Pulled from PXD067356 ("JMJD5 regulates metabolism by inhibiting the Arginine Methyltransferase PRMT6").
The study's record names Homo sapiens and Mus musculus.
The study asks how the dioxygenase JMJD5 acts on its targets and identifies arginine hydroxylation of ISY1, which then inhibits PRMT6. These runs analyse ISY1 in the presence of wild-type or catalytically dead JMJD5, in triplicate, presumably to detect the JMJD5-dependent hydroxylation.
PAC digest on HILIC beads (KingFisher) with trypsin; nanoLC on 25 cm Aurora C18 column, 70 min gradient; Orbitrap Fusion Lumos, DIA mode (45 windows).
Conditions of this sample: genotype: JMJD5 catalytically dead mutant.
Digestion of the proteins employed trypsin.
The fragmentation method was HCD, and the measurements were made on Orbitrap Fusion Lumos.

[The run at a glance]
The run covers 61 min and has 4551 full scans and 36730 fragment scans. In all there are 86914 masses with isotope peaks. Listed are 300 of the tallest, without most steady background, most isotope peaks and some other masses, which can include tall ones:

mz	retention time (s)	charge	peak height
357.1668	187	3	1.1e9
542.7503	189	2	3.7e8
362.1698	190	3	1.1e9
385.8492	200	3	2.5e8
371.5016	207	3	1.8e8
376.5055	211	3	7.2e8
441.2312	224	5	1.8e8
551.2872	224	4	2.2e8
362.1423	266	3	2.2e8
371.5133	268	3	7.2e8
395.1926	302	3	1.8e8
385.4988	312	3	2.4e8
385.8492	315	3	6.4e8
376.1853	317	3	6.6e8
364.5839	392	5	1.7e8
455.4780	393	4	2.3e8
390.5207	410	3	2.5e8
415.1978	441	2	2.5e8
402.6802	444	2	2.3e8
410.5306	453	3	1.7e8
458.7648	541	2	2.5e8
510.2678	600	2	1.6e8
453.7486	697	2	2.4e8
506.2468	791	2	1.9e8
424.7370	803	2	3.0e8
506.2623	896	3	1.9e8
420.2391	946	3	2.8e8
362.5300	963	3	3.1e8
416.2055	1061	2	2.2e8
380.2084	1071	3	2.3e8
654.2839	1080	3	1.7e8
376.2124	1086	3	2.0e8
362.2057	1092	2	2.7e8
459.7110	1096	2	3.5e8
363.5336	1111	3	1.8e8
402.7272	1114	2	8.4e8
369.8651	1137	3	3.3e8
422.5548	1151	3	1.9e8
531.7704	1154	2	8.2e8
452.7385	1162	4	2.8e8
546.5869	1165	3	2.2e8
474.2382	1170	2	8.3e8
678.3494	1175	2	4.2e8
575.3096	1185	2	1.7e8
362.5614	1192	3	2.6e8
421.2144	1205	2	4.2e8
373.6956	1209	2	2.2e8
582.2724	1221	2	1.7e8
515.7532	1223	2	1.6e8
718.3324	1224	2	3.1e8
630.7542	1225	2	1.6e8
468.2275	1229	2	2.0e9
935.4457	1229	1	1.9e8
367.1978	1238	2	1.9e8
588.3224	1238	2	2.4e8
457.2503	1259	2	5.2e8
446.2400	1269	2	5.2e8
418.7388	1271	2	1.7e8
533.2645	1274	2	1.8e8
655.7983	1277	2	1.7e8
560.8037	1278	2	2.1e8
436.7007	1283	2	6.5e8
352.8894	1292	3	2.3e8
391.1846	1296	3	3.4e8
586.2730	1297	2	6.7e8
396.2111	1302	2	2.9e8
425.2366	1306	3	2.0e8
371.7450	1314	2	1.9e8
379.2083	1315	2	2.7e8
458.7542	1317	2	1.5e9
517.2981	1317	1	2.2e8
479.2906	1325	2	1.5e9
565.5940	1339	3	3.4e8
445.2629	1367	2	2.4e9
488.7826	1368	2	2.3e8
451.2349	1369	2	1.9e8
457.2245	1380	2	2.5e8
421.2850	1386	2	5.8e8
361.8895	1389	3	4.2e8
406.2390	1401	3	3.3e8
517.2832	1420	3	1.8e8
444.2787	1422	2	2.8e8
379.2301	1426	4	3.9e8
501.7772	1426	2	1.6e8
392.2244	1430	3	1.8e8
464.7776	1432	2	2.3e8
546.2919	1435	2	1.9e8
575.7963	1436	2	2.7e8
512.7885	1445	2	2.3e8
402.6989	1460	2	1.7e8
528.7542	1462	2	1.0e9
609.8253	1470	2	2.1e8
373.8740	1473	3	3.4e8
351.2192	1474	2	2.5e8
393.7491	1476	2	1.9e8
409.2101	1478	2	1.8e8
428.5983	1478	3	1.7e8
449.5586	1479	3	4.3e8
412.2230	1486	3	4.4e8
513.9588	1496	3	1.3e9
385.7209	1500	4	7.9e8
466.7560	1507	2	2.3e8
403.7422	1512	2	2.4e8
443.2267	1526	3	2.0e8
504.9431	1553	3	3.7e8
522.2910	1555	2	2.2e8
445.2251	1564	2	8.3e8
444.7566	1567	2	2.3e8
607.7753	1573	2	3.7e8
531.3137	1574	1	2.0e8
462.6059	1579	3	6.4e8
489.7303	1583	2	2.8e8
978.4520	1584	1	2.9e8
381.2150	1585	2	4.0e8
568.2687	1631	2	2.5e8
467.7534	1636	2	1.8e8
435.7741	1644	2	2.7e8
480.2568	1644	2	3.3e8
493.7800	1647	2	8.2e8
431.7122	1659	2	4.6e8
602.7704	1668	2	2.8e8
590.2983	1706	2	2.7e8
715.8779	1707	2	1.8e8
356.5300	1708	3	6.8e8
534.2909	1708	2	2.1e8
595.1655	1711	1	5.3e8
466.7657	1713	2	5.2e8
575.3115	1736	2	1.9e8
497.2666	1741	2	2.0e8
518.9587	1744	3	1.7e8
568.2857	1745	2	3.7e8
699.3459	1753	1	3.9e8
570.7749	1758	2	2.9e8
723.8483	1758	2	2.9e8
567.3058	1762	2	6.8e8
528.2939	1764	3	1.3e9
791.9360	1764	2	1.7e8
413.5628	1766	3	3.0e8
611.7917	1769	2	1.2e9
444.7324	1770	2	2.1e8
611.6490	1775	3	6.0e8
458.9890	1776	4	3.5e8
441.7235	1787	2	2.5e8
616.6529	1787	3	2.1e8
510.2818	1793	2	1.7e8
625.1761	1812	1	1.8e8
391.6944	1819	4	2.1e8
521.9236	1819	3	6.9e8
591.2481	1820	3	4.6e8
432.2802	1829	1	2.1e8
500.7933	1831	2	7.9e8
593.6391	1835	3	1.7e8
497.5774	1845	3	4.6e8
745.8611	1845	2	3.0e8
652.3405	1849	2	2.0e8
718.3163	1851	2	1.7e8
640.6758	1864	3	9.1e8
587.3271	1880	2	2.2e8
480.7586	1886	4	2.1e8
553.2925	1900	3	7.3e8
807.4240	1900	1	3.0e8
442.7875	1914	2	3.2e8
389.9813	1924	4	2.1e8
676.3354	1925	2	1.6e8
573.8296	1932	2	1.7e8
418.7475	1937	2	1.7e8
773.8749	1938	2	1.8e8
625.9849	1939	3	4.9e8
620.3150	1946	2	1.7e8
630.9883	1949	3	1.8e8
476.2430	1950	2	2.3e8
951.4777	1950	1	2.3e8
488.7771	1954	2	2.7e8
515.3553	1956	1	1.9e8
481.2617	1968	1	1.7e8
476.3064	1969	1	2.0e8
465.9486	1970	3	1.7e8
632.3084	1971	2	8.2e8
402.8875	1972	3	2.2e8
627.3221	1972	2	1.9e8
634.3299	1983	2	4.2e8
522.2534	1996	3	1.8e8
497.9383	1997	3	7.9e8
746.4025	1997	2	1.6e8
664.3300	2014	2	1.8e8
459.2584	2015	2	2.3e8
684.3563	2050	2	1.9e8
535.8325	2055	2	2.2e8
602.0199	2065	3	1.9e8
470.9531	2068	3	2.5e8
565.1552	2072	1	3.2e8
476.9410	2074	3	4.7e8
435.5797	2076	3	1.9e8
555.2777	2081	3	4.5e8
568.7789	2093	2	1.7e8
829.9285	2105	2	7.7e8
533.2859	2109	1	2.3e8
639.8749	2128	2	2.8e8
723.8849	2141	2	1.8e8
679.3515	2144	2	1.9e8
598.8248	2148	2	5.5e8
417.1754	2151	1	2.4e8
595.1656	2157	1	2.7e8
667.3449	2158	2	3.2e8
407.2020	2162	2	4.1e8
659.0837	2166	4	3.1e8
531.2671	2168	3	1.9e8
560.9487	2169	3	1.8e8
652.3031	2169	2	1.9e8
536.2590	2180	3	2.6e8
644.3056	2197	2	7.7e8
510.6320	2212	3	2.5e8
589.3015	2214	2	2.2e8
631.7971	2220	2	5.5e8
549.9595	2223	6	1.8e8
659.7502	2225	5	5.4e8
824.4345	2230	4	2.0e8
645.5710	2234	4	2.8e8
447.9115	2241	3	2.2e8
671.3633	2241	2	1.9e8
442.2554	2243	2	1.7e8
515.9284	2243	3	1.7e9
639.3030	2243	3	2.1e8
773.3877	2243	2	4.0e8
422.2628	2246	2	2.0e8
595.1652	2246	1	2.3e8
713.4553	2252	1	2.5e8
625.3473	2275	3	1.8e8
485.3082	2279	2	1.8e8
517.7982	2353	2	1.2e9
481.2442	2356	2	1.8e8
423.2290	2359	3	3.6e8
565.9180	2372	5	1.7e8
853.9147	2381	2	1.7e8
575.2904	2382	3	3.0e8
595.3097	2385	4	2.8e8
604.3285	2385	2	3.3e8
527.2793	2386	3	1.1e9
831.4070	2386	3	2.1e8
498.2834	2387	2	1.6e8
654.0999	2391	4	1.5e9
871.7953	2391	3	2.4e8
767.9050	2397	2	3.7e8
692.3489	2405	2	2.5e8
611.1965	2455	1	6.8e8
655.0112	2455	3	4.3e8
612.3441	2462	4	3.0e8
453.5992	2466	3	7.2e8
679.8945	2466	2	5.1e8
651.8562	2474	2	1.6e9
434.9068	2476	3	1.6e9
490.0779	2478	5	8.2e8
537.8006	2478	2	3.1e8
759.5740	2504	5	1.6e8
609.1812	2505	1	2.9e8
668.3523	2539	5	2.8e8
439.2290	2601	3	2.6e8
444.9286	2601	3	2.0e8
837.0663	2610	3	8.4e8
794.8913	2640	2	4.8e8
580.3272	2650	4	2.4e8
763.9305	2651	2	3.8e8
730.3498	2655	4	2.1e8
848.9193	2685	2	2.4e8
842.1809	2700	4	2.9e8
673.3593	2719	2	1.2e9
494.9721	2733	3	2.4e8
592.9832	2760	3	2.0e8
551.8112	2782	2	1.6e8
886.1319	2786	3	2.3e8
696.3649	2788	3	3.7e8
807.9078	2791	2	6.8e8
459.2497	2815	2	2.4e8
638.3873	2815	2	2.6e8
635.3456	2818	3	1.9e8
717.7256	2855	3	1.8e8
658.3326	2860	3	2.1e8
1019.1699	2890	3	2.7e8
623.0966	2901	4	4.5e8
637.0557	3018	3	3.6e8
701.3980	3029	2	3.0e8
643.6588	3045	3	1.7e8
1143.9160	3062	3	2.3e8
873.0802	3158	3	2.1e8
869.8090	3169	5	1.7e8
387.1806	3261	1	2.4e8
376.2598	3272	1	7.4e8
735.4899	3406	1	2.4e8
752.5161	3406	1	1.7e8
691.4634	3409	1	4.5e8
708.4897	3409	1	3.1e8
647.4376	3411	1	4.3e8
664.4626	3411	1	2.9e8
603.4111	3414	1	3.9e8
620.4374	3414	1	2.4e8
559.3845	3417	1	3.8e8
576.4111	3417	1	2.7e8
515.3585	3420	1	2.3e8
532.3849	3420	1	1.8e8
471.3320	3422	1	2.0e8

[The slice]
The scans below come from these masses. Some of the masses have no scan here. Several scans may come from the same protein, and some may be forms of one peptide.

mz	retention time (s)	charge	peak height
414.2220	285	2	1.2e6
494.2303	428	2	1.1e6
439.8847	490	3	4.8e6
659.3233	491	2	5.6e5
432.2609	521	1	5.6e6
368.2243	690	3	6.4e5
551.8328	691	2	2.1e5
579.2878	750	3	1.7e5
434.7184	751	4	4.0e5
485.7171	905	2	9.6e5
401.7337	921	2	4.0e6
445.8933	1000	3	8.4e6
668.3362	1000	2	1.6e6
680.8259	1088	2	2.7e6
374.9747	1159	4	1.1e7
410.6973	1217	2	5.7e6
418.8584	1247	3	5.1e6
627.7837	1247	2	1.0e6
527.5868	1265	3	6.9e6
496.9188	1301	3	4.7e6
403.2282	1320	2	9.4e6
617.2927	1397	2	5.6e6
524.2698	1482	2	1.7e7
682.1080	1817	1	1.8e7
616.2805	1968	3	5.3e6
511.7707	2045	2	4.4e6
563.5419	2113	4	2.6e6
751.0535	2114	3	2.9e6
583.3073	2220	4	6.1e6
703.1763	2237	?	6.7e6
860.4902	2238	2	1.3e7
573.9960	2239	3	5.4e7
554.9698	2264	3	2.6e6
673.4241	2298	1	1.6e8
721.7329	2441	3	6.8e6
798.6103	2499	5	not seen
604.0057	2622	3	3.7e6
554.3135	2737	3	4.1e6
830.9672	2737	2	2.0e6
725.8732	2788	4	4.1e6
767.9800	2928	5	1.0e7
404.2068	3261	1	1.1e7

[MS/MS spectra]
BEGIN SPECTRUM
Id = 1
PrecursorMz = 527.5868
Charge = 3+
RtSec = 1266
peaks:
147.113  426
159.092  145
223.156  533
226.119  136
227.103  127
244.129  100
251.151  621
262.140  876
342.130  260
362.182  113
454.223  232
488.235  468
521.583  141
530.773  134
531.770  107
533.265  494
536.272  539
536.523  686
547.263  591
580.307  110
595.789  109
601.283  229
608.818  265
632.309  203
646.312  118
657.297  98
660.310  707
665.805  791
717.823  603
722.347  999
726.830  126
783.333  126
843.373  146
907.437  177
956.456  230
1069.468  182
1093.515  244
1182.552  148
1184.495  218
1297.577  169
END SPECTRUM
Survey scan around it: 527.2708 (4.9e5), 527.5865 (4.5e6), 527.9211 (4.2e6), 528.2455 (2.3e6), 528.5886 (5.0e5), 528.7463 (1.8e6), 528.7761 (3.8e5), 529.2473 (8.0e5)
Peak assignments:
722.347: y11²⁺
262.140: y2
665.805: y10²⁺
660.310: b10²⁺
251.151: b2
717.823: b11²⁺
547.263: b8²⁺
223.156: a2
488.235: y4
147.113: y1
342.130: int PED
1093.515: b8
454.223: b7²⁺
601.283: y9²⁺
907.437: b7
159.092: W immonium
521.583: precursor-H2O³⁺
227.103: int PE
362.182: b3-H2O
595.789: b9²⁺
244.129: y2-H2O
First choice: HLEERQNWPEDK [0.99]
Source protein: DNA polymerase kappa (POLK, Q9UBT6)

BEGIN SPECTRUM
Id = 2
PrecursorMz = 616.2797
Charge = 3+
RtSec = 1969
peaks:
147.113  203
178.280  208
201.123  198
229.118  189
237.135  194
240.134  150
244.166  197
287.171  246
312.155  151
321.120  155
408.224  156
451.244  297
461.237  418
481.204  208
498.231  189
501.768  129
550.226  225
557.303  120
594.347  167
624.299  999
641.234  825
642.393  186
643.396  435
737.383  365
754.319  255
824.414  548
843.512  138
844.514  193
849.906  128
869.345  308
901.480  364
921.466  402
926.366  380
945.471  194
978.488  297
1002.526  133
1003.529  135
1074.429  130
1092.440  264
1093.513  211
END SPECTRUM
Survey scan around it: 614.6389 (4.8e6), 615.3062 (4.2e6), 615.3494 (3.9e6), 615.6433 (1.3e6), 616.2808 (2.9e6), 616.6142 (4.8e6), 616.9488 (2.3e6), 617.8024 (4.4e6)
Peak assignments:
624.299: y5
641.234: b5
824.414: y7
461.237: y8²⁺
921.466: y8
926.366: b8
737.383: y6
869.345: b7
978.488: y9
1092.440: b10-H2O
754.319: b6
1093.513: y10
481.204: b4
147.113: y1
201.123: int SI
237.135: b2
229.118: int LD
408.224: y3
321.120: b5²⁺
First choice: HVDEC(cam)LDGPSISENFK [0.99]
Source protein: DNA polymerase kappa (POLK, Q9UBT6)

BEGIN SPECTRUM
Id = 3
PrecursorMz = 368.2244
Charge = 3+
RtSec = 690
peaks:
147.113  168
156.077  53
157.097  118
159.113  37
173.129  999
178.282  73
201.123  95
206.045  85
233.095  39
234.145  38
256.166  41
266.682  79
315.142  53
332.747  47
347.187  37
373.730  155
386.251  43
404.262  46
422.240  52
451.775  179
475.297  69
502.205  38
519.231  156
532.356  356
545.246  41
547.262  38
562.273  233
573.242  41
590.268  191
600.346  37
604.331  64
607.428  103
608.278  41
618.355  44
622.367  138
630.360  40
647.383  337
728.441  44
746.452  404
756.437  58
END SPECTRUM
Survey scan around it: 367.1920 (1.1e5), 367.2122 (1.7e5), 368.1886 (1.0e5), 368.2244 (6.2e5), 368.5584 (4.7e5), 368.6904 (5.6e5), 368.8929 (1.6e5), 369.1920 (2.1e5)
Peak assignments:
173.129: a2
746.452: y6
532.356: y4
647.383: y5
451.775: y8²⁺
147.113: y1
373.730: y6²⁺
157.097: int VG
201.123: b2
266.682: y4²⁺
728.441: y6-H2O
386.251: int TRK
256.166: int VGV
630.360: y5-NH3
First choice: TVGVVDTRKK [0.99]
Source protein: Probable helicase senataxin (SETX, Q7Z333)

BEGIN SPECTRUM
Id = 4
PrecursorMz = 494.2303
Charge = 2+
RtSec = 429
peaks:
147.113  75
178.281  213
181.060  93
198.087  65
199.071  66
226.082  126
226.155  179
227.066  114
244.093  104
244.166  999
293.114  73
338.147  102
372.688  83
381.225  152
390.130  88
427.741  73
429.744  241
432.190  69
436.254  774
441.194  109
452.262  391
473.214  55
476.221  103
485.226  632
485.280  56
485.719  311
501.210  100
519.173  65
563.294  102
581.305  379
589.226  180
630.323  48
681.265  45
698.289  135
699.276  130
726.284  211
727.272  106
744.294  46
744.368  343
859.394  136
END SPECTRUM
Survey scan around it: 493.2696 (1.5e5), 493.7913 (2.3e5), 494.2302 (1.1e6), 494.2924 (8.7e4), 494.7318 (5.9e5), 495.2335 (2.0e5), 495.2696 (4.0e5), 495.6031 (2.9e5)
Peak assignments:
244.166: y2
485.226: precursor-H2O²⁺
452.262: y4
581.305: y5
744.368: y6
485.719: precursor-NH3²⁺
726.284: b6-H2O
589.226: b5-H2O
226.155: y2-H2O
381.225: y3
859.394: y7
226.082: b2-H2O
227.066: b2-NH3
727.272: b6-NH3
244.093: b2
338.147: int EAH
563.294: y5-H2O
501.210: int YEAH
390.130: b3-NH3
372.688: y6²⁺
147.113: y1
293.114: int YE
519.173: b4-NH3
744.294: b6
First choice: QDYEAHPK [0.99]
Source protein: DNA polymerase kappa (POLK, Q9UBT6)

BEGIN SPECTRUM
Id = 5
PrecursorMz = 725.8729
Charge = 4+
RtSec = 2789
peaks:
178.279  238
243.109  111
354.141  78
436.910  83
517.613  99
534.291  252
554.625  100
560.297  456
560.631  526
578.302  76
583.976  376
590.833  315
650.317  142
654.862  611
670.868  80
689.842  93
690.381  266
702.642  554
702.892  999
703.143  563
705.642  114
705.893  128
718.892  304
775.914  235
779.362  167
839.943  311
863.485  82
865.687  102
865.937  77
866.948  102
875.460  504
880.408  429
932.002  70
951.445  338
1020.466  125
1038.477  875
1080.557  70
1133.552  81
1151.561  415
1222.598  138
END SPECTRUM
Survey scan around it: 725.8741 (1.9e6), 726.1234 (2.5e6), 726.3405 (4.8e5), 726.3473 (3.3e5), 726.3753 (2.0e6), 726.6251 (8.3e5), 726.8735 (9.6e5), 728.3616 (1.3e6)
Peak assignments:
1038.477: y9
654.862: b11²⁺
560.631: b15³⁺ isotope
875.460: b16²⁺
560.297: b15³⁺
880.408: y7
1151.561: y10
583.976: b16³⁺
951.445: y8
590.833: b10²⁺
839.943: b15²⁺
718.892: b13²⁺
690.381: b12²⁺
534.291: b9²⁺
775.914: b14²⁺
779.362: y6
650.317: y5
1222.598: y11
1020.466: y9-H2O
243.109: int NQ
866.948: b16-NH3²⁺
517.613: b14³⁺
436.910: b11³⁺
863.485: b7
1133.552: y10-H2O
932.002: b17²⁺
First choice: HQQRSIIGFLQAGNQALSATEC(cam)TLEK [0.99]
Source protein: DNA polymerase kappa (POLK, Q9UBT6)

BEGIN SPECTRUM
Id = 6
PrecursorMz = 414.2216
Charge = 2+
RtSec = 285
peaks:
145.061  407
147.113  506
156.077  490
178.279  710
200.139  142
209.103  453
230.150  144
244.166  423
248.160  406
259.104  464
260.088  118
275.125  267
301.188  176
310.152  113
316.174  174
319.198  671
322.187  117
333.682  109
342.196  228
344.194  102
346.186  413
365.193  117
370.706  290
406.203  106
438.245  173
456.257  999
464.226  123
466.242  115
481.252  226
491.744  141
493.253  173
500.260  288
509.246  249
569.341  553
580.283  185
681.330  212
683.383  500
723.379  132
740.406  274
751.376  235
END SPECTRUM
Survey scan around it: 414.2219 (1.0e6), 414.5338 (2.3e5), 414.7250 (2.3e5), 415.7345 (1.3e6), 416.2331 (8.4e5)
Peak assignments:
456.257: y4
319.198: y3
569.341: y5
147.113: y1
683.383: y6
259.104: b3
209.103: int HA
145.061: b2
248.160: y2
370.706: y7²⁺
740.406: y7
509.246: b5
342.196: y6²⁺
481.252: a5
681.330: b7
580.283: b6
301.188: y3-H2O
438.245: y4-H2O
230.150: y2-H2O
723.379: y7-NH3
365.193: int NIH
322.187: int IHA
310.152: int HAT
333.682: y6-NH3²⁺
First choice: SGNIHATK [0.99]
Source protein: Cadherin-11 (CDH11, P55287)

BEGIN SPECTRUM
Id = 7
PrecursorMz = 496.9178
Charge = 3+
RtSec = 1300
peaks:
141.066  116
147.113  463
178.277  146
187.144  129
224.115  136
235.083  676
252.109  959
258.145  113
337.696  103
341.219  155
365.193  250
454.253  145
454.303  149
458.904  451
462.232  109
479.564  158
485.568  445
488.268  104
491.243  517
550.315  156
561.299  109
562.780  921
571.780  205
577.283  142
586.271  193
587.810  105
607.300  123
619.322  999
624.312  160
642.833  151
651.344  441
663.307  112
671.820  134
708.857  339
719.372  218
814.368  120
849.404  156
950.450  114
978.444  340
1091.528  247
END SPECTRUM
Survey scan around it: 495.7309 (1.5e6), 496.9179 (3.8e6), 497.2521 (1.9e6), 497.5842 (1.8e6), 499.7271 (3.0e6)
Peak assignments:
619.322: y11²⁺
252.109: b2
562.780: y10²⁺
235.083: b2-NH3
491.243: precursor-NH3³⁺
147.113: y1
458.904: y12³⁺
365.193: b3
571.780: b10²⁺
224.115: a2
671.820: b12²⁺
607.300: b11²⁺
258.145: y2-H2O
663.307: b12-NH3²⁺
First choice: NHIGMGVRYNAEK [0.90]
Source protein: Probable splicing factor YJU2B (YJU2B, P13994)

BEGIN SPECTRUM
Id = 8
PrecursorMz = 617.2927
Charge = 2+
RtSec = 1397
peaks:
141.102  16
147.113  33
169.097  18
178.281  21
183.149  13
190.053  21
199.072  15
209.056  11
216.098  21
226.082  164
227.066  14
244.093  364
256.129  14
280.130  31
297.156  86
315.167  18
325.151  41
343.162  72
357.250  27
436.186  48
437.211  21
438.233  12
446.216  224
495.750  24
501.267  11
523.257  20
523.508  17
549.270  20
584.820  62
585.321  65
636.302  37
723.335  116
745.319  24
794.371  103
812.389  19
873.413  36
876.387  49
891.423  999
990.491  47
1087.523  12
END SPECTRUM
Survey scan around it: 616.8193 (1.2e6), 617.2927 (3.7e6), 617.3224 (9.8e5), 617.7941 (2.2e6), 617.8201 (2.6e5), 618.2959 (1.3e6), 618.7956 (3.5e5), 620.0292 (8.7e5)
Peak assignments:
891.423: y8
244.093: b2
446.216: y8²⁺
226.082: b2-H2O
723.335: y6
794.371: y7
343.162: b3
436.186: y3
990.491: y9
325.151: b3-H2O
636.302: y5
873.413: y8-H2O
147.113: y1
495.750: y9²⁺
437.211: y8-H2O²⁺
216.098: a2
549.270: y4
169.097: int PA
315.167: a3
141.102: int PA-CO
256.129: int PAS
227.066: b2-NH3
First choice: ENVPASSLC(cam)EK [0.99]
Source protein: DNA polymerase kappa (POLK, Q9UBT6)

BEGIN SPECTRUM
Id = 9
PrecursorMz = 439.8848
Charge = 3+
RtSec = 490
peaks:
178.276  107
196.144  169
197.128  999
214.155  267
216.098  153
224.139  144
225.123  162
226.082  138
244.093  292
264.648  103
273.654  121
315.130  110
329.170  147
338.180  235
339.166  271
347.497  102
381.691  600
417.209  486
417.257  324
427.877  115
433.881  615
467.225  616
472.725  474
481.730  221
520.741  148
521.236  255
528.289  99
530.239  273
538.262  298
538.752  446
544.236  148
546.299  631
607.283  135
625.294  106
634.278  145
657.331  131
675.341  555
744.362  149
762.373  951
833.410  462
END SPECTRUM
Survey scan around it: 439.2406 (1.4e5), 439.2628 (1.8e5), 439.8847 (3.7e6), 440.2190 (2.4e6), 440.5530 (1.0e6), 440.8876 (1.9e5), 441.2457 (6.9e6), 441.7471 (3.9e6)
Peak assignments:
762.373: y6
546.299: y4
467.225: b4-H2O
433.881: precursor-H2O³⁺
381.691: y6²⁺
675.341: y5
417.209: y7²⁺
472.725: y8-H2O²⁺
833.410: y7
538.752: y9²⁺
417.257: y3
538.262: b5-H2O
244.093: int NE
530.239: y9-NH3²⁺
339.166: b3-NH3
214.155: a2
481.730: y8²⁺
225.123: b2-NH3
216.098: int NE-CO
744.362: y6-H2O
329.170: y5-H2O²⁺
224.139: b2-H2O
226.082: int NE-H2O
657.331: y5-H2O
273.654: y4²⁺
315.130: int NEA
625.294: b6-H2O
264.648: y4-H2O²⁺
528.289: y4-H2O
First choice: QLNEASEENRK [0.99]
Source protein: Coiled-coil domain-containing protein 138 (CCDC138, Q96M89)

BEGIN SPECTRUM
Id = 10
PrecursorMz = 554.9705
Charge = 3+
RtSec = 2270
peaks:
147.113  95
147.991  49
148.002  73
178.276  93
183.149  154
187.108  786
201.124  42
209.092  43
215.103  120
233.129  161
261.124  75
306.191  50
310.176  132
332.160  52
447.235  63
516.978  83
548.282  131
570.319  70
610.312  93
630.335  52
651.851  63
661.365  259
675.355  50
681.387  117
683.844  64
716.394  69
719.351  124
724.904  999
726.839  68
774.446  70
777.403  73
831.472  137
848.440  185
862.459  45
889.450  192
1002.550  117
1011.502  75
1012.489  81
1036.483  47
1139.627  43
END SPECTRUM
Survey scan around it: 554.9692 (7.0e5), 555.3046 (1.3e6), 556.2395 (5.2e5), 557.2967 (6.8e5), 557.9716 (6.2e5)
Peak assignments:
724.904: y12²⁺
187.108: a2
661.365: y5
889.450: b8
831.472: y7
310.176: y2
548.282: y4
719.351: b6
215.103: b2
681.387: y11²⁺
147.113: y1
774.446: y6
716.394: y12-NH3²⁺
447.235: y3
First choice: DVSFRNIGIITHYK [0.99]
Source protein: Probable helicase senataxin (SETX, Q7Z333)

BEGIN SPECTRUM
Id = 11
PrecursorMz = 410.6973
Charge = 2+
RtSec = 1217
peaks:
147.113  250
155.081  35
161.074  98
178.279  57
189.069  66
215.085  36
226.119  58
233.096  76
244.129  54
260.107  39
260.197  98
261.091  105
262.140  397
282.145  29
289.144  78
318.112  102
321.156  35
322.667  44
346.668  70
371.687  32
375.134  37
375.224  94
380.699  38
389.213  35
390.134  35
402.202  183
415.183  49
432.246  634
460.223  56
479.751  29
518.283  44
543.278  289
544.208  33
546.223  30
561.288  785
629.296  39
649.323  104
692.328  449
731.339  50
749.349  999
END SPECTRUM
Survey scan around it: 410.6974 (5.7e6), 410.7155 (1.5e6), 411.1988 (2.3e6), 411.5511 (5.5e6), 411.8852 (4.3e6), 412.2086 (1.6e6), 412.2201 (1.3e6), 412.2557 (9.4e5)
Peak assignments:
749.349: y7
561.288: y5
432.246: y4
692.328: y6
262.140: y2
543.278: y5-H2O
147.113: y1
261.091: int ME
318.112: int GME
161.074: int GM-CO
375.224: y3
233.096: int ME-CO
346.668: y6²⁺
189.069: int GM
244.129: y2-H2O
731.339: y7-H2O
415.183: int EGLD
260.107: b3
375.134: int GMEG
First choice: AGMEGLDK [0.99]
Source protein: DNA polymerase kappa (POLK, Q9UBT6)

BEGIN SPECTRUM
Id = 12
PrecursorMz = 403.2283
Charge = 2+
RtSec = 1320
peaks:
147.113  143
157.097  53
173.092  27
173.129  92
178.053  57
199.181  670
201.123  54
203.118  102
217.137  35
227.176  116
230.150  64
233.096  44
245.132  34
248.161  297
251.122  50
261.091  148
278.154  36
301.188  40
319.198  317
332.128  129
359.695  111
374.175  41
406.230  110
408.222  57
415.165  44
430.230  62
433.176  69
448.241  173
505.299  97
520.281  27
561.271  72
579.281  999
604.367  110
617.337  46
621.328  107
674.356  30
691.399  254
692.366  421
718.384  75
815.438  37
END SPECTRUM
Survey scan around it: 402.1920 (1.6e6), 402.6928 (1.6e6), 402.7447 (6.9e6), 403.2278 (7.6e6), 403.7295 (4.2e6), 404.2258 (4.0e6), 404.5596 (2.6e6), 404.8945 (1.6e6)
Peak assignments:
579.281: y5
199.181: a2
692.366: y6
319.198: y3
248.161: y2
448.241: y4
261.091: int ME
147.113: y1
332.128: int MEA
227.176: b2
561.271: y5-H2O
433.176: int MEAT
230.150: y2-H2O
430.230: y4-H2O
233.096: int ME-CO
374.175: int IME
301.188: y3-H2O
217.137: int IM-CO
245.132: int IM
674.356: y6-H2O
173.092: int AT
First choice: IIMEATK [0.99]
Source protein: DNA polymerase kappa (POLK, Q9UBT6)

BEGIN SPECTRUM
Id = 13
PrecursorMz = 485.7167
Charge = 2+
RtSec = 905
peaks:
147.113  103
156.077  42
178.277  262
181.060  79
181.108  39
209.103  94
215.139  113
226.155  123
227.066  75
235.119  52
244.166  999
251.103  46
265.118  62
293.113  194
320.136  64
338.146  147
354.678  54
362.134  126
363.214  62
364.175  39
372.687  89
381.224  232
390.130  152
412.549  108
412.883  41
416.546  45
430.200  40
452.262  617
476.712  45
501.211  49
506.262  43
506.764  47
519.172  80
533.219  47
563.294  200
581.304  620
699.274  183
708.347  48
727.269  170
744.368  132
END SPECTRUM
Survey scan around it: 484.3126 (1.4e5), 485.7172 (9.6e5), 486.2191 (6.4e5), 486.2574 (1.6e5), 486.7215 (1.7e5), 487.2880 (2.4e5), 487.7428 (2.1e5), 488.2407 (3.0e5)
Compared with scan 4, the neutral mass is about 17.03 Da lighter. Recurring here: scan 4's y1, y2, y3, y4, y5, y6 and y6²⁺. Moved by the same mass: scan 4's b2 to 227.066, b6 to 727.269.
Peak assignments:
244.166: y2
581.304: y5
452.262: y4
381.224: y3
563.294: y5-H2O
293.113: int YE
699.274: a6
727.269: b6
390.130: b3
338.146: int EAH
744.368: y6
362.134: a3
226.155: y2-H2O
147.113: y1
209.103: int AH
372.687: y6²⁺
519.172: b4
227.066: b2
320.136: int EAH-H2O
265.118: int YE-CO
363.214: y3-H2O
235.119: int HP
501.211: int YEAH
476.712: precursor-H2O²⁺
430.200: y7²⁺
181.108: int AH-CO
364.175: y6-NH3²⁺
First choice: (pyro)-QDYEAHPK [0.99]
Source protein: DNA polymerase kappa (POLK, Q9UBT6)

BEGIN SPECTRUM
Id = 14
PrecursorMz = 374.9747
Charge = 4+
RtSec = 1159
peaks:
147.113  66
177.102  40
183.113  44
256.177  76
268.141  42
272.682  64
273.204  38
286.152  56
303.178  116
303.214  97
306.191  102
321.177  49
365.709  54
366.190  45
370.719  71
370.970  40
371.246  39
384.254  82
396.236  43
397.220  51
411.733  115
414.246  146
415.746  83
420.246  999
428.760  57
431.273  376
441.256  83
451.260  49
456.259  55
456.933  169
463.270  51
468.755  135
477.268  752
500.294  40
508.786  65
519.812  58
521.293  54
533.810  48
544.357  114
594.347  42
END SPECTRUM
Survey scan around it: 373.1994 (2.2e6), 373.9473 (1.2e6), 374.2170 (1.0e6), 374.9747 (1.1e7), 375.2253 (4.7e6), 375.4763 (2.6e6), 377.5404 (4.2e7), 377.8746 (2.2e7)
Peak assignments:
420.246: b7²⁺
477.268: b8²⁺
431.273: y3
414.246: y3-NH3
468.755: b8-NH3²⁺
411.733: b7-NH3²⁺
544.357: y4
306.191: b5²⁺
303.214: y2
256.177: b2
370.719: precursor-NH3⁴⁺
147.113: y1
272.682: y4²⁺
456.259: int ARLD
533.810: b9²⁺
594.347: b5-NH3
370.970: precursor-NH3⁴⁺ isotope
First choice: RVQARLDNLQRK [0.99]
Source protein: Coiled-coil domain-containing protein 138 (CCDC138, Q96M89)

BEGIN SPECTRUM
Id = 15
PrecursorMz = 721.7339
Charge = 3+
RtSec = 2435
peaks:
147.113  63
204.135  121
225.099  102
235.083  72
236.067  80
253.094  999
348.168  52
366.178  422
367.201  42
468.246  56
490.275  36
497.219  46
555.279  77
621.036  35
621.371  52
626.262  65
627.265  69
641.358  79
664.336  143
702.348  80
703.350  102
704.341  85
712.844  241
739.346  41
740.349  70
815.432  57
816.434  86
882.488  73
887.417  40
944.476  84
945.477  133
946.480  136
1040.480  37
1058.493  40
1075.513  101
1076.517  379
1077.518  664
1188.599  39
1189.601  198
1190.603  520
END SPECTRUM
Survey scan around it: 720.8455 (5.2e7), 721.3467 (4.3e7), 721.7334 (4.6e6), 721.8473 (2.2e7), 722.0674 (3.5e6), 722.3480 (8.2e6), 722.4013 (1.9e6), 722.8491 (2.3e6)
Peak assignments:
641.358: y12²⁺
882.488: b7
147.113: y1
621.371: y17³⁺ isotope
490.275: b8²⁺
621.036: y17³⁺
First choice: (ac)-MEPRVVKPPGQDLVVESLK [0.60] / other [0.40]
Source protein: Coiled-coil domain-containing protein 138 (CCDC138, Q96M89), if the peptide is right
Another precursor seems to contribute: DHIMEIFSTYGK (2+), giving y2 204.135, b2 253.094, b3 366.178, y4 468.246, b4 497.219, y5 555.279, b5 626.262, y6 702.348, b6 739.346, y7 815.432, y8 944.476, y9 1075.513, y10 1188.599

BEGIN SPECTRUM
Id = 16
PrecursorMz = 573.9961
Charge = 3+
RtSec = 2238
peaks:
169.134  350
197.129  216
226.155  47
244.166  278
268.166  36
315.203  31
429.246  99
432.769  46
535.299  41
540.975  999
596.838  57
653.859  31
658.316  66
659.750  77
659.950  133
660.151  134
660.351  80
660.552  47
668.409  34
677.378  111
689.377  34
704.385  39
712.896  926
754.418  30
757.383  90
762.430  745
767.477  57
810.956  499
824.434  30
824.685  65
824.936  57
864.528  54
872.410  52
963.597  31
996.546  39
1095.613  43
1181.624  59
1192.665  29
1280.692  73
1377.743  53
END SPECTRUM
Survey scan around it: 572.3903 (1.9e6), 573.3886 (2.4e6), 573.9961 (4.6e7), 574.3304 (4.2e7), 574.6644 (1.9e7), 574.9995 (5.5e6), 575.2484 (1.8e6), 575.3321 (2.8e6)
Peak assignments:
540.975: y15³⁺
712.896: y13²⁺
762.430: y14²⁺
810.956: y15²⁺
169.134: a2
244.166: y2
197.129: b2
677.378: y12²⁺
429.246: y4
757.383: y7
658.316: y6
872.410: y8
226.155: y2-H2O
704.385: y13-NH3²⁺
268.166: int PVA
963.597: b9
315.203: y3
First choice: VPVAIRVLDVNDNAPK [0.99]
Source protein: Cadherin-11 (CDH11, P55287)

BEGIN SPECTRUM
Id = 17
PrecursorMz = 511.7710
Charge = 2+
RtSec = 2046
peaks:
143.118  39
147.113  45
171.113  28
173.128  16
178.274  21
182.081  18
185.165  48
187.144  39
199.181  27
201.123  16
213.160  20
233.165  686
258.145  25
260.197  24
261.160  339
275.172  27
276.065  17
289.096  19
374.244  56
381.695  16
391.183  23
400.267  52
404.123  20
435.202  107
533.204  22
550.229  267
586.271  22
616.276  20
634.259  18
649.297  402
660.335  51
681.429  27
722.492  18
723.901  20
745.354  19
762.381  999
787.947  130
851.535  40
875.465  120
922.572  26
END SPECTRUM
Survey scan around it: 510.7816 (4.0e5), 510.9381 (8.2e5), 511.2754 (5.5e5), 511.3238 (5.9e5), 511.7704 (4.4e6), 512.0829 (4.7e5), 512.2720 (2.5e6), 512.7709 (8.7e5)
Peak assignments:
762.381: y6
233.165: a2
649.297: y5
261.160: b2
550.229: y4
875.465: y7
435.202: y3
374.244: b3
185.165: int LV-CO
147.113: y1
275.172: y2
258.145: y2-NH3
533.204: y4-NH3
213.160: int LV
404.123: int DC(cam)Q
745.354: y6-NH3
289.096: int C(cam)Q
276.065: int DC(cam)
381.695: y6²⁺
First choice: FLLVDC(cam)QK [0.99]
Source protein: Protein FAM83B (FAM83B, Q5T0W9)

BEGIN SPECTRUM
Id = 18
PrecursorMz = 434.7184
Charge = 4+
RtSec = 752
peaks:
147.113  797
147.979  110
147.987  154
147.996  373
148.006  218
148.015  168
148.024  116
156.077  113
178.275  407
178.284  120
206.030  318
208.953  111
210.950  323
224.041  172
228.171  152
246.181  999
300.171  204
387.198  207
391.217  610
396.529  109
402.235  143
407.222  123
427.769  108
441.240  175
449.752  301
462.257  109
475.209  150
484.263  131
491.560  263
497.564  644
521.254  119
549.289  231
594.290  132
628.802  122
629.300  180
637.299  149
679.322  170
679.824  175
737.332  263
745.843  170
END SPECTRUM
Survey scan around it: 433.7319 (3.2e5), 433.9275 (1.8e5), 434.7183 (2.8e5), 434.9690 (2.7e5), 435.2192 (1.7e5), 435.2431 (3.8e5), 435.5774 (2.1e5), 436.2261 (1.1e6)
Peak assignments:
246.181: y2
147.113: y1
497.564: b12³⁺
449.752: b7²⁺
737.332: b12-NH3²⁺
549.289: y5
300.171: b7³⁺
629.300: b10-H2O²⁺ isotope
441.240: b7-NH3²⁺
679.824: b11-H2O²⁺ isotope
679.322: b11-H2O²⁺
745.843: b12²⁺
228.171: y2-H2O
594.290: b9²⁺
628.802: b10-H2O²⁺
521.254: b8-NH3²⁺
462.257: y4
396.529: b9³⁺
First choice: NRRRLSDC(cam)ESTDVK [0.90]
Source protein: Probable helicase senataxin (SETX, Q7Z333)

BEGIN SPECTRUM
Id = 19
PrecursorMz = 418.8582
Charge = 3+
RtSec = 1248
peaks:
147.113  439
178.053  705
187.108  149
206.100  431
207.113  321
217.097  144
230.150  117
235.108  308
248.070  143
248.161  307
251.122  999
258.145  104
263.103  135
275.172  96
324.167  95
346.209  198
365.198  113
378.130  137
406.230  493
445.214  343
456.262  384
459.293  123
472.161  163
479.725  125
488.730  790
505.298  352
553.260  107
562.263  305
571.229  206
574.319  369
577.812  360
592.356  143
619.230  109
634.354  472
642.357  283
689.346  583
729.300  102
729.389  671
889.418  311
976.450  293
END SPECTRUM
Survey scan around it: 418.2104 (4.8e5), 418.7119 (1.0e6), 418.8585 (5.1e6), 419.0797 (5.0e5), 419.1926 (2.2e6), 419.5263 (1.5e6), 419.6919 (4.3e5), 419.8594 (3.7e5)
Peak assignments:
251.122: a2
488.730: y9²⁺
729.389: y7
406.230: y4
147.113: y1
505.298: y5
445.214: y8²⁺
207.113: int FS-CO
889.418: y8
235.108: int FS
248.161: y2
562.263: y10²⁺
976.450: y9
642.357: y6
472.161: int SC(cam)SH
187.108: int VS
217.097: int FS-H2O
248.070: int SC(cam)
479.725: y9-H2O²⁺
230.150: y2-H2O
365.198: y7²⁺
553.260: y10-H2O²⁺
258.145: int VSA
324.167: int SHV
First choice: MFSC(cam)SHVSATK [0.99]
Source protein: DNA polymerase kappa (POLK, Q9UBT6)

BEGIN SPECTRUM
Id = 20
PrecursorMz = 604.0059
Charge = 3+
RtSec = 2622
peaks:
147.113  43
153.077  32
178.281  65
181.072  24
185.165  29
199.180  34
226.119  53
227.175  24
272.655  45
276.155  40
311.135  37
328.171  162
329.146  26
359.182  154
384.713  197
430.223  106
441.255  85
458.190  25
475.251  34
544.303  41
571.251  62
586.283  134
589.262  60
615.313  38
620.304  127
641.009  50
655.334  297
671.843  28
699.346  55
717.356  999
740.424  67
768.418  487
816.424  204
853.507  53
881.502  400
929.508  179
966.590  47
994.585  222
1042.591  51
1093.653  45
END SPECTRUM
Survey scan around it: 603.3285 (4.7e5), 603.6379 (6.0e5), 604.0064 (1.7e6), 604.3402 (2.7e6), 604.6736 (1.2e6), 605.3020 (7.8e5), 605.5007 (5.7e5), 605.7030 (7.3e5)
Peak assignments:
717.356: y6
768.418: b6
881.502: b7
655.334: b5
994.585: b8
816.424: y7
384.713: b6²⁺
929.508: y8
328.171: b5²⁺
359.182: y6²⁺
620.304: y5
430.223: b3
441.255: b7²⁺
740.424: a6
571.251: int PPNFD
699.346: y6-H2O
226.119: int PQ
853.507: a7
1042.591: y9
966.590: a8
1093.653: b9
147.113: y1
199.180: int LI-CO
227.175: int LI
First choice: RLC(cam)PQLIIVPPNFDK [0.99]
Source protein: DNA polymerase kappa (POLK, Q9UBT6)

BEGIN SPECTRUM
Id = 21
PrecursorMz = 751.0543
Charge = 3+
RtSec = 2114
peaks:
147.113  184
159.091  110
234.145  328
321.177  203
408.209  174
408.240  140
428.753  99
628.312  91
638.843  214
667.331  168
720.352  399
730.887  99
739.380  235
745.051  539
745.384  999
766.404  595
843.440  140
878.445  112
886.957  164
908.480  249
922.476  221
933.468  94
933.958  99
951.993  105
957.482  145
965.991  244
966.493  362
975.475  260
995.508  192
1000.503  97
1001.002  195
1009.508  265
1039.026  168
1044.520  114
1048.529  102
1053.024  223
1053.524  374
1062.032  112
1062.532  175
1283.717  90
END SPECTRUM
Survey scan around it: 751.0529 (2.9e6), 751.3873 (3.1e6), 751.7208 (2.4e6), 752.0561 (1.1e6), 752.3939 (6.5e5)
Peak assignments:
745.384: precursor-NH3³⁺
766.404: b13²⁺
745.051: precursor-H2O³⁺
720.352: y8
1053.524: b20²⁺ isotope
966.493: b18²⁺ isotope
234.145: y2
1009.508: b19²⁺
975.475: y11
965.991: b18²⁺
1053.024: b20²⁺
922.476: b17²⁺
638.843: b10²⁺
321.177: y3
1001.002: b19-NH3²⁺
147.113: y1
408.209: y4
1039.026: y20-H2O²⁺
886.957: b16²⁺
843.440: b15²⁺
1044.520: b20-NH3²⁺
878.445: b16-NH3²⁺
159.091: W immonium
730.887: b12²⁺
428.753: b7²⁺
1000.503: b19-H2O²⁺
First choice: RTEIISRSWFPSAPGSASSSK [0.99]
Source protein: Probable splicing factor YJU2B (YJU2B, P13994)

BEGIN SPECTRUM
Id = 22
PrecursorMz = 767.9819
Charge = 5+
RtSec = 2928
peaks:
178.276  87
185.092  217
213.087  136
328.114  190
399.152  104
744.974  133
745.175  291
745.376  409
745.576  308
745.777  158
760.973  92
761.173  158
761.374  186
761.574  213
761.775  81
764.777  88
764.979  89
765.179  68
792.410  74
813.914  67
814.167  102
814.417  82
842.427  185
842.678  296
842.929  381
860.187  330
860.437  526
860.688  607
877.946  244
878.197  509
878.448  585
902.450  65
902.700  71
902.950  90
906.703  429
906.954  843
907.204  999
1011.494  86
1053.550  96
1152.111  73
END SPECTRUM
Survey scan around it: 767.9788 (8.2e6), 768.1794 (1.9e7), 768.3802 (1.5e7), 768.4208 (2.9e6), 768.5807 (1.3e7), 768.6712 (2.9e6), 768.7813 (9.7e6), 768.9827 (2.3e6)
Peak assignments:
745.376: y32⁵⁺ 2nd isotope
745.576: y32⁵⁺ 3rd isotope
745.175: y32⁵⁺ isotope
185.092: a2
328.114: b3
213.087: b2
744.974: y32⁵⁺
399.152: b4
792.410: y13²⁺
First choice: DPDAANSPIRYSIDRHTDLDRFFTINPEDGFIK [0.60] / other [0.40]
Source protein: Cadherin-11 (CDH11, P55287), if the peptide is right

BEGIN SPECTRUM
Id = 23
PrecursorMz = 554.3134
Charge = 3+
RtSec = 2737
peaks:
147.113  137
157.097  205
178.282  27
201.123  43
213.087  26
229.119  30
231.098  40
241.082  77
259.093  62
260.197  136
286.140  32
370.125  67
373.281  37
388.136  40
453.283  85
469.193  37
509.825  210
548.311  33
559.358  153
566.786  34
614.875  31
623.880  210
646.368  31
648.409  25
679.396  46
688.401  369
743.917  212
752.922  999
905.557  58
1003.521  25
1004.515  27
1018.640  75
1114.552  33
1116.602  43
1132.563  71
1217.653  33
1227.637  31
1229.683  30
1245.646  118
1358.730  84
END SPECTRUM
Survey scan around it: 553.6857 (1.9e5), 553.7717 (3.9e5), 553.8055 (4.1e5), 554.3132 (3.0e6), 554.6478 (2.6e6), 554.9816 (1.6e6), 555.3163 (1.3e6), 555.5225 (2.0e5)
Peak assignments:
752.922: y12²⁺
688.401: y11²⁺
743.917: y12-H2O²⁺
509.825: y8²⁺
623.880: y10²⁺
157.097: b2
559.358: y9²⁺
147.113: y1
260.197: y2
453.283: y7²⁺
241.082: int EE-H2O
1018.640: y8
370.125: int EEE-H2O
259.093: int EE
905.557: y7
679.396: y11-H2O²⁺
201.123: int VE-CO
388.136: int EEE
231.098: int EE-CO
373.281: y3
548.311: precursor-H2O³⁺
286.140: b3
614.875: y10-H2O²⁺
229.119: int VE
648.409: y5
First choice: GVEEEVLTRFQIIK [0.99]
Source protein: Coiled-coil domain-containing protein 138 (CCDC138, Q96M89)

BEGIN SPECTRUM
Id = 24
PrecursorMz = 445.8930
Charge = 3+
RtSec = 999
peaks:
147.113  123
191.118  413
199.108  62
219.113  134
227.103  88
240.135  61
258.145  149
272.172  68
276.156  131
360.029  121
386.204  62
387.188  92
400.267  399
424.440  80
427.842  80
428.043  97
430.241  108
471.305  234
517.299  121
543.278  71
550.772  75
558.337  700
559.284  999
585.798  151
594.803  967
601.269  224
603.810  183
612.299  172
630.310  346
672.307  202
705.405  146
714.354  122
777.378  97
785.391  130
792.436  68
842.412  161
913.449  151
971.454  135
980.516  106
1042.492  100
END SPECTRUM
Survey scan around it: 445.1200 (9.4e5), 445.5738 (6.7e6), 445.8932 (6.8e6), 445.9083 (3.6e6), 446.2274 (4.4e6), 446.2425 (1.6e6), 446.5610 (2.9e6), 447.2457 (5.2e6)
Peak assignments:
559.284: y9²⁺
594.803: y10²⁺
191.118: a2
585.798: y10-H2O²⁺
258.145: y2-H2O
219.113: b2
276.156: y2
147.113: y1
517.299: y4
387.188: y3-NH3
550.772: y9-NH3²⁺
386.204: y3-H2O
First choice: FASQRNDIQEK [0.99]
Source protein: Coiled-coil domain-containing protein 138 (CCDC138, Q96M89)
Another precursor seems to contribute: KPESTSFSAPRK (3+), giving y3 400.267, y4 471.305, b5 543.278, y5 558.337, b6 630.310, y6 705.405, b7 777.378, y7 792.436, y9 980.516

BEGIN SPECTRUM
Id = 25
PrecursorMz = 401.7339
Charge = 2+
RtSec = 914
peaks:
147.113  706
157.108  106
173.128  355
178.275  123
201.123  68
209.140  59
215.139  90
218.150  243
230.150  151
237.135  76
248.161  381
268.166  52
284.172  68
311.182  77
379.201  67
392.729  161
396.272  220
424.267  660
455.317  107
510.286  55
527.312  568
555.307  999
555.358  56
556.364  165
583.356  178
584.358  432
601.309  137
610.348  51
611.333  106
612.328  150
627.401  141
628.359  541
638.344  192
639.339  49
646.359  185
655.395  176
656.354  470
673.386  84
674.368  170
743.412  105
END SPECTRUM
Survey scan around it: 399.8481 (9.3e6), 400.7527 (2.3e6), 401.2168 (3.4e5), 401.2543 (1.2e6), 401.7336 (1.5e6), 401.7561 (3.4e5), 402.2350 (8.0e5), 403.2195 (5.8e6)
Peak assignments:
555.307: b5
147.113: y1
424.267: b4
527.312: a5
628.359: a6
656.354: b6
248.161: y2
396.272: a4
638.344: b6-H2O
646.359: y6
392.729: precursor-H2O²⁺
230.150: y2-H2O
311.182: b3
237.135: b2-NH3
379.201: y3
268.166: int PGL
First choice: RPGLMTK [0.99]
Source protein: DNA polymerase kappa (POLK, Q9UBT6)

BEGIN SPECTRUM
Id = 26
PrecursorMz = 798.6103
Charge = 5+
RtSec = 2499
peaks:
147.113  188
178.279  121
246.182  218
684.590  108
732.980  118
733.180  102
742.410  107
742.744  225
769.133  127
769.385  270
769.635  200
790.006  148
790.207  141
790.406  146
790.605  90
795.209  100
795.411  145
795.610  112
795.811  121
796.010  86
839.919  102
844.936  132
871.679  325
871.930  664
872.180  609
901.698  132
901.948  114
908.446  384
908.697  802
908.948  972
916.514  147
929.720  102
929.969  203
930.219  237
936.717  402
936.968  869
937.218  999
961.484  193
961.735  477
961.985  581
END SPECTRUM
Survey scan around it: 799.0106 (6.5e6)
Peak assignments:
246.182: y2
147.113: y1
916.514: y8
795.411: precursor-NH3⁵⁺ isotope
795.811: precursor-NH3⁵⁺ 3rd isotope
795.610: precursor-NH3⁵⁺ 2nd isotope
839.919: b14²⁺
795.209: precursor-NH3⁵⁺
First choice: TLDREERAQYTLMAQAVDRDTNRPLEPPSEFIVK [0.60] / other [0.40]
Source protein: Cadherin-11 (CDH11, P55287), if the peptide is right

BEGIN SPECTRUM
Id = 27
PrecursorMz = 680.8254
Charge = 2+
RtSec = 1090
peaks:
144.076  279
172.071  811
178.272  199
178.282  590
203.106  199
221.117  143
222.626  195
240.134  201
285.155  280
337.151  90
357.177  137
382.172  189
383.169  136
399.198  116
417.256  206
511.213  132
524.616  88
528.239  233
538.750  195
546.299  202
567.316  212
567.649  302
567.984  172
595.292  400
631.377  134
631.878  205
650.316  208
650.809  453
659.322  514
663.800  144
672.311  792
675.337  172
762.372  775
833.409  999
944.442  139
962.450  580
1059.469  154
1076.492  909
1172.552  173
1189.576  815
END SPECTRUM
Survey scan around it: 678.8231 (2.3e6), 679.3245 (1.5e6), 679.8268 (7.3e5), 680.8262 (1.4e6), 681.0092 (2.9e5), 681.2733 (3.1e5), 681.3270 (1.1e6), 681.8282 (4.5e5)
Relative to scan 9, the neutral mass is about 43.00 Da heavier. Shared peaks include scan 9's y3, y4, y5, y6, y7 and y9²⁺.
Peak assignments:
833.409: y7
1076.492: y9
1189.576: y10
172.071: b1
672.311: precursor-NH3²⁺
762.372: y6
962.450: y8
595.292: y10²⁺
285.155: b2
144.076: a1
528.239: b4
417.256: y3
546.299: y4
538.750: y9²⁺
382.172: b3-NH3
1172.552: y10-NH3
675.337: y5
1059.469: y9-NH3
944.442: y8-H2O
357.177: int LNE
511.213: b4-NH3
399.198: b3
First choice: (carb)-QLNEASEENRK [0.85] / other [0.15]
Source protein: Coiled-coil domain-containing protein 138 (CCDC138, Q96M89)

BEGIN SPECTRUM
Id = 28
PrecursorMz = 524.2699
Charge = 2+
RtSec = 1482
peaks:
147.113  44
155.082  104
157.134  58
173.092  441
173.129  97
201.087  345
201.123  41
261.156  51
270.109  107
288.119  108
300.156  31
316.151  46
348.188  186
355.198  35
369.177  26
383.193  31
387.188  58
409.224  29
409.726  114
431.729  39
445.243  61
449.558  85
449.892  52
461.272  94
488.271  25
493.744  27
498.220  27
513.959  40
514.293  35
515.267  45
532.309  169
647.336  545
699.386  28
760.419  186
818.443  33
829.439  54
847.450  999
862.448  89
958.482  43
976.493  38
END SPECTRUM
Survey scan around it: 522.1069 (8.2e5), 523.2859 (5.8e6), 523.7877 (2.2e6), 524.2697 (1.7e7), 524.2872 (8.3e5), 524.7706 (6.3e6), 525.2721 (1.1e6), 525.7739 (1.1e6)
Peak assignments:
847.450: y8
647.336: y6
173.092: a2
201.087: b2
348.188: y3
760.419: y7
532.309: y5
288.119: b3
270.109: b3-H2O
173.129: int SI-CO
461.272: y4
387.188: int SIDA
829.439: y8-H2O
261.156: y2
316.151: int SID
515.267: precursor-H2O²⁺
147.113: y1
958.482: y9-H2O
201.123: int SI
976.493: y9
300.156: int IDA
383.193: b4-H2O
498.220: b5-H2O
First choice: AESIDALSNK [0.99]
Source protein: DNA polymerase kappa (POLK, Q9UBT6)

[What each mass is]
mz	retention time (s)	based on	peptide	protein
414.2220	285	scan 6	SGNIHATK	CDH11
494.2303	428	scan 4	QDYEAHPK	POLK
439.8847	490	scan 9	QLNEASEENRK	CCDC138
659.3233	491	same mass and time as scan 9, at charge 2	QLNEASEENRK	CCDC138
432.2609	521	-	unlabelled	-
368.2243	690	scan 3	TVGVVDTRKK	SETX
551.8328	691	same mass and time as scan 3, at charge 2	TVGVVDTRKK	SETX
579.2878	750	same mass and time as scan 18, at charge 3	NRRRLSDC(cam)ESTDVK	SETX
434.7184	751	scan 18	NRRRLSDC(cam)ESTDVK	SETX
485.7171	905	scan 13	(pyro)-QDYEAHPK	POLK
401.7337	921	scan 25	RPGLMTK	POLK
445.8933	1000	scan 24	FASQRNDIQEK	CCDC138
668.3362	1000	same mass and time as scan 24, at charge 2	FASQRNDIQEK	CCDC138
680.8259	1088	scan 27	(carb)-QLNEASEENRK	CCDC138
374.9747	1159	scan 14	RVQARLDNLQRK	CCDC138
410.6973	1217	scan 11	AGMEGLDK	POLK
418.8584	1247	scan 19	MFSC(cam)SHVSATK	POLK
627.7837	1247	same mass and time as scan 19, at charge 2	MFSC(cam)SHVSATK	POLK
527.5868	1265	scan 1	HLEERQNWPEDK	POLK
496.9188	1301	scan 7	NHIGMGVRYNAEK	YJU2B
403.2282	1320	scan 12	IIMEATK	POLK
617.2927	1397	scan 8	ENVPASSLC(cam)EK	POLK
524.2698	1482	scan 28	AESIDALSNK	POLK
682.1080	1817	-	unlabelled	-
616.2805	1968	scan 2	HVDEC(cam)LDGPSISENFK	POLK
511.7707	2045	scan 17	FLLVDC(cam)QK	FAM83B
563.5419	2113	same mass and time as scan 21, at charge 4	RTEIISRSWFPSAPGSASSSK	YJU2B
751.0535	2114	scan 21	RTEIISRSWFPSAPGSASSSK	YJU2B
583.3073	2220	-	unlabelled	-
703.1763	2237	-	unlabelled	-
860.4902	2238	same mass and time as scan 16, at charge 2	VPVAIRVLDVNDNAPK	CDH11
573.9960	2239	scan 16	VPVAIRVLDVNDNAPK	CDH11
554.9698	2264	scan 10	DVSFRNIGIITHYK	SETX
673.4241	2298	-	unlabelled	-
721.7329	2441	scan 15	(ac)-MEPRVVKPPGQDLVVESLK (uncertain)	CCDC138, if the peptide is right
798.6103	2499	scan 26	TLDREERAQYTLMAQAVDRDTNRPLEPPSEFIVK (uncertain)	CDH11, if the peptide is right
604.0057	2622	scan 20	RLC(cam)PQLIIVPPNFDK	POLK
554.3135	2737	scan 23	GVEEEVLTRFQIIK	CCDC138
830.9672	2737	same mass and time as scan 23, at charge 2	GVEEEVLTRFQIIK	CCDC138
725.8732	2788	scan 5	HQQRSIIGFLQAGNQALSATEC(cam)TLEK	POLK
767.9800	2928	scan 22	DPDAANSPIRYSIDRHTDLDRFFTINPEDGFIK (uncertain)	CDH11, if the peptide is right
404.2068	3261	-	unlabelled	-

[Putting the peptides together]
- Scans 1, 2, 4, 5, 8, 11, 12, 13, 19, 20, 25 and 28: 11 peptides of DNA polymerase kappa (POLK, Q9UBT6). These scans cover residues 26-33, 39-45, 159-173, 207-218, 524-549, 642-668, 673-691, 713-722 and 843-849 of its 870 residues.
- Scans 3, 10 and 18: 3 peptides of Probable helicase senataxin (SETX, Q7Z333). These scans cover residues 1316-1325, 1361-1374 and 2336-2349 of its 2677 residues.
- Scans 6 and 16: 2 peptides of Cadherin-11 (CDH11, P55287). These scans cover residues 107-114 and 472-487 of its 796 residues. Scans 22 and 26 may belong here too.
- Scans 7 and 21: 2 peptides of Probable splicing factor YJU2B (YJU2B, P13994). These scans cover residues 61-73 and 247-267 of its 396 residues.
- Scans 9, 14, 23, 24 and 27: 4 peptides of Coiled-coil domain-containing protein 138 (CCDC138, Q96M89). These scans cover residues 231-244, 285-295, 302-313 and 389-399 of its 665 residues. Scan 15 may belong here too.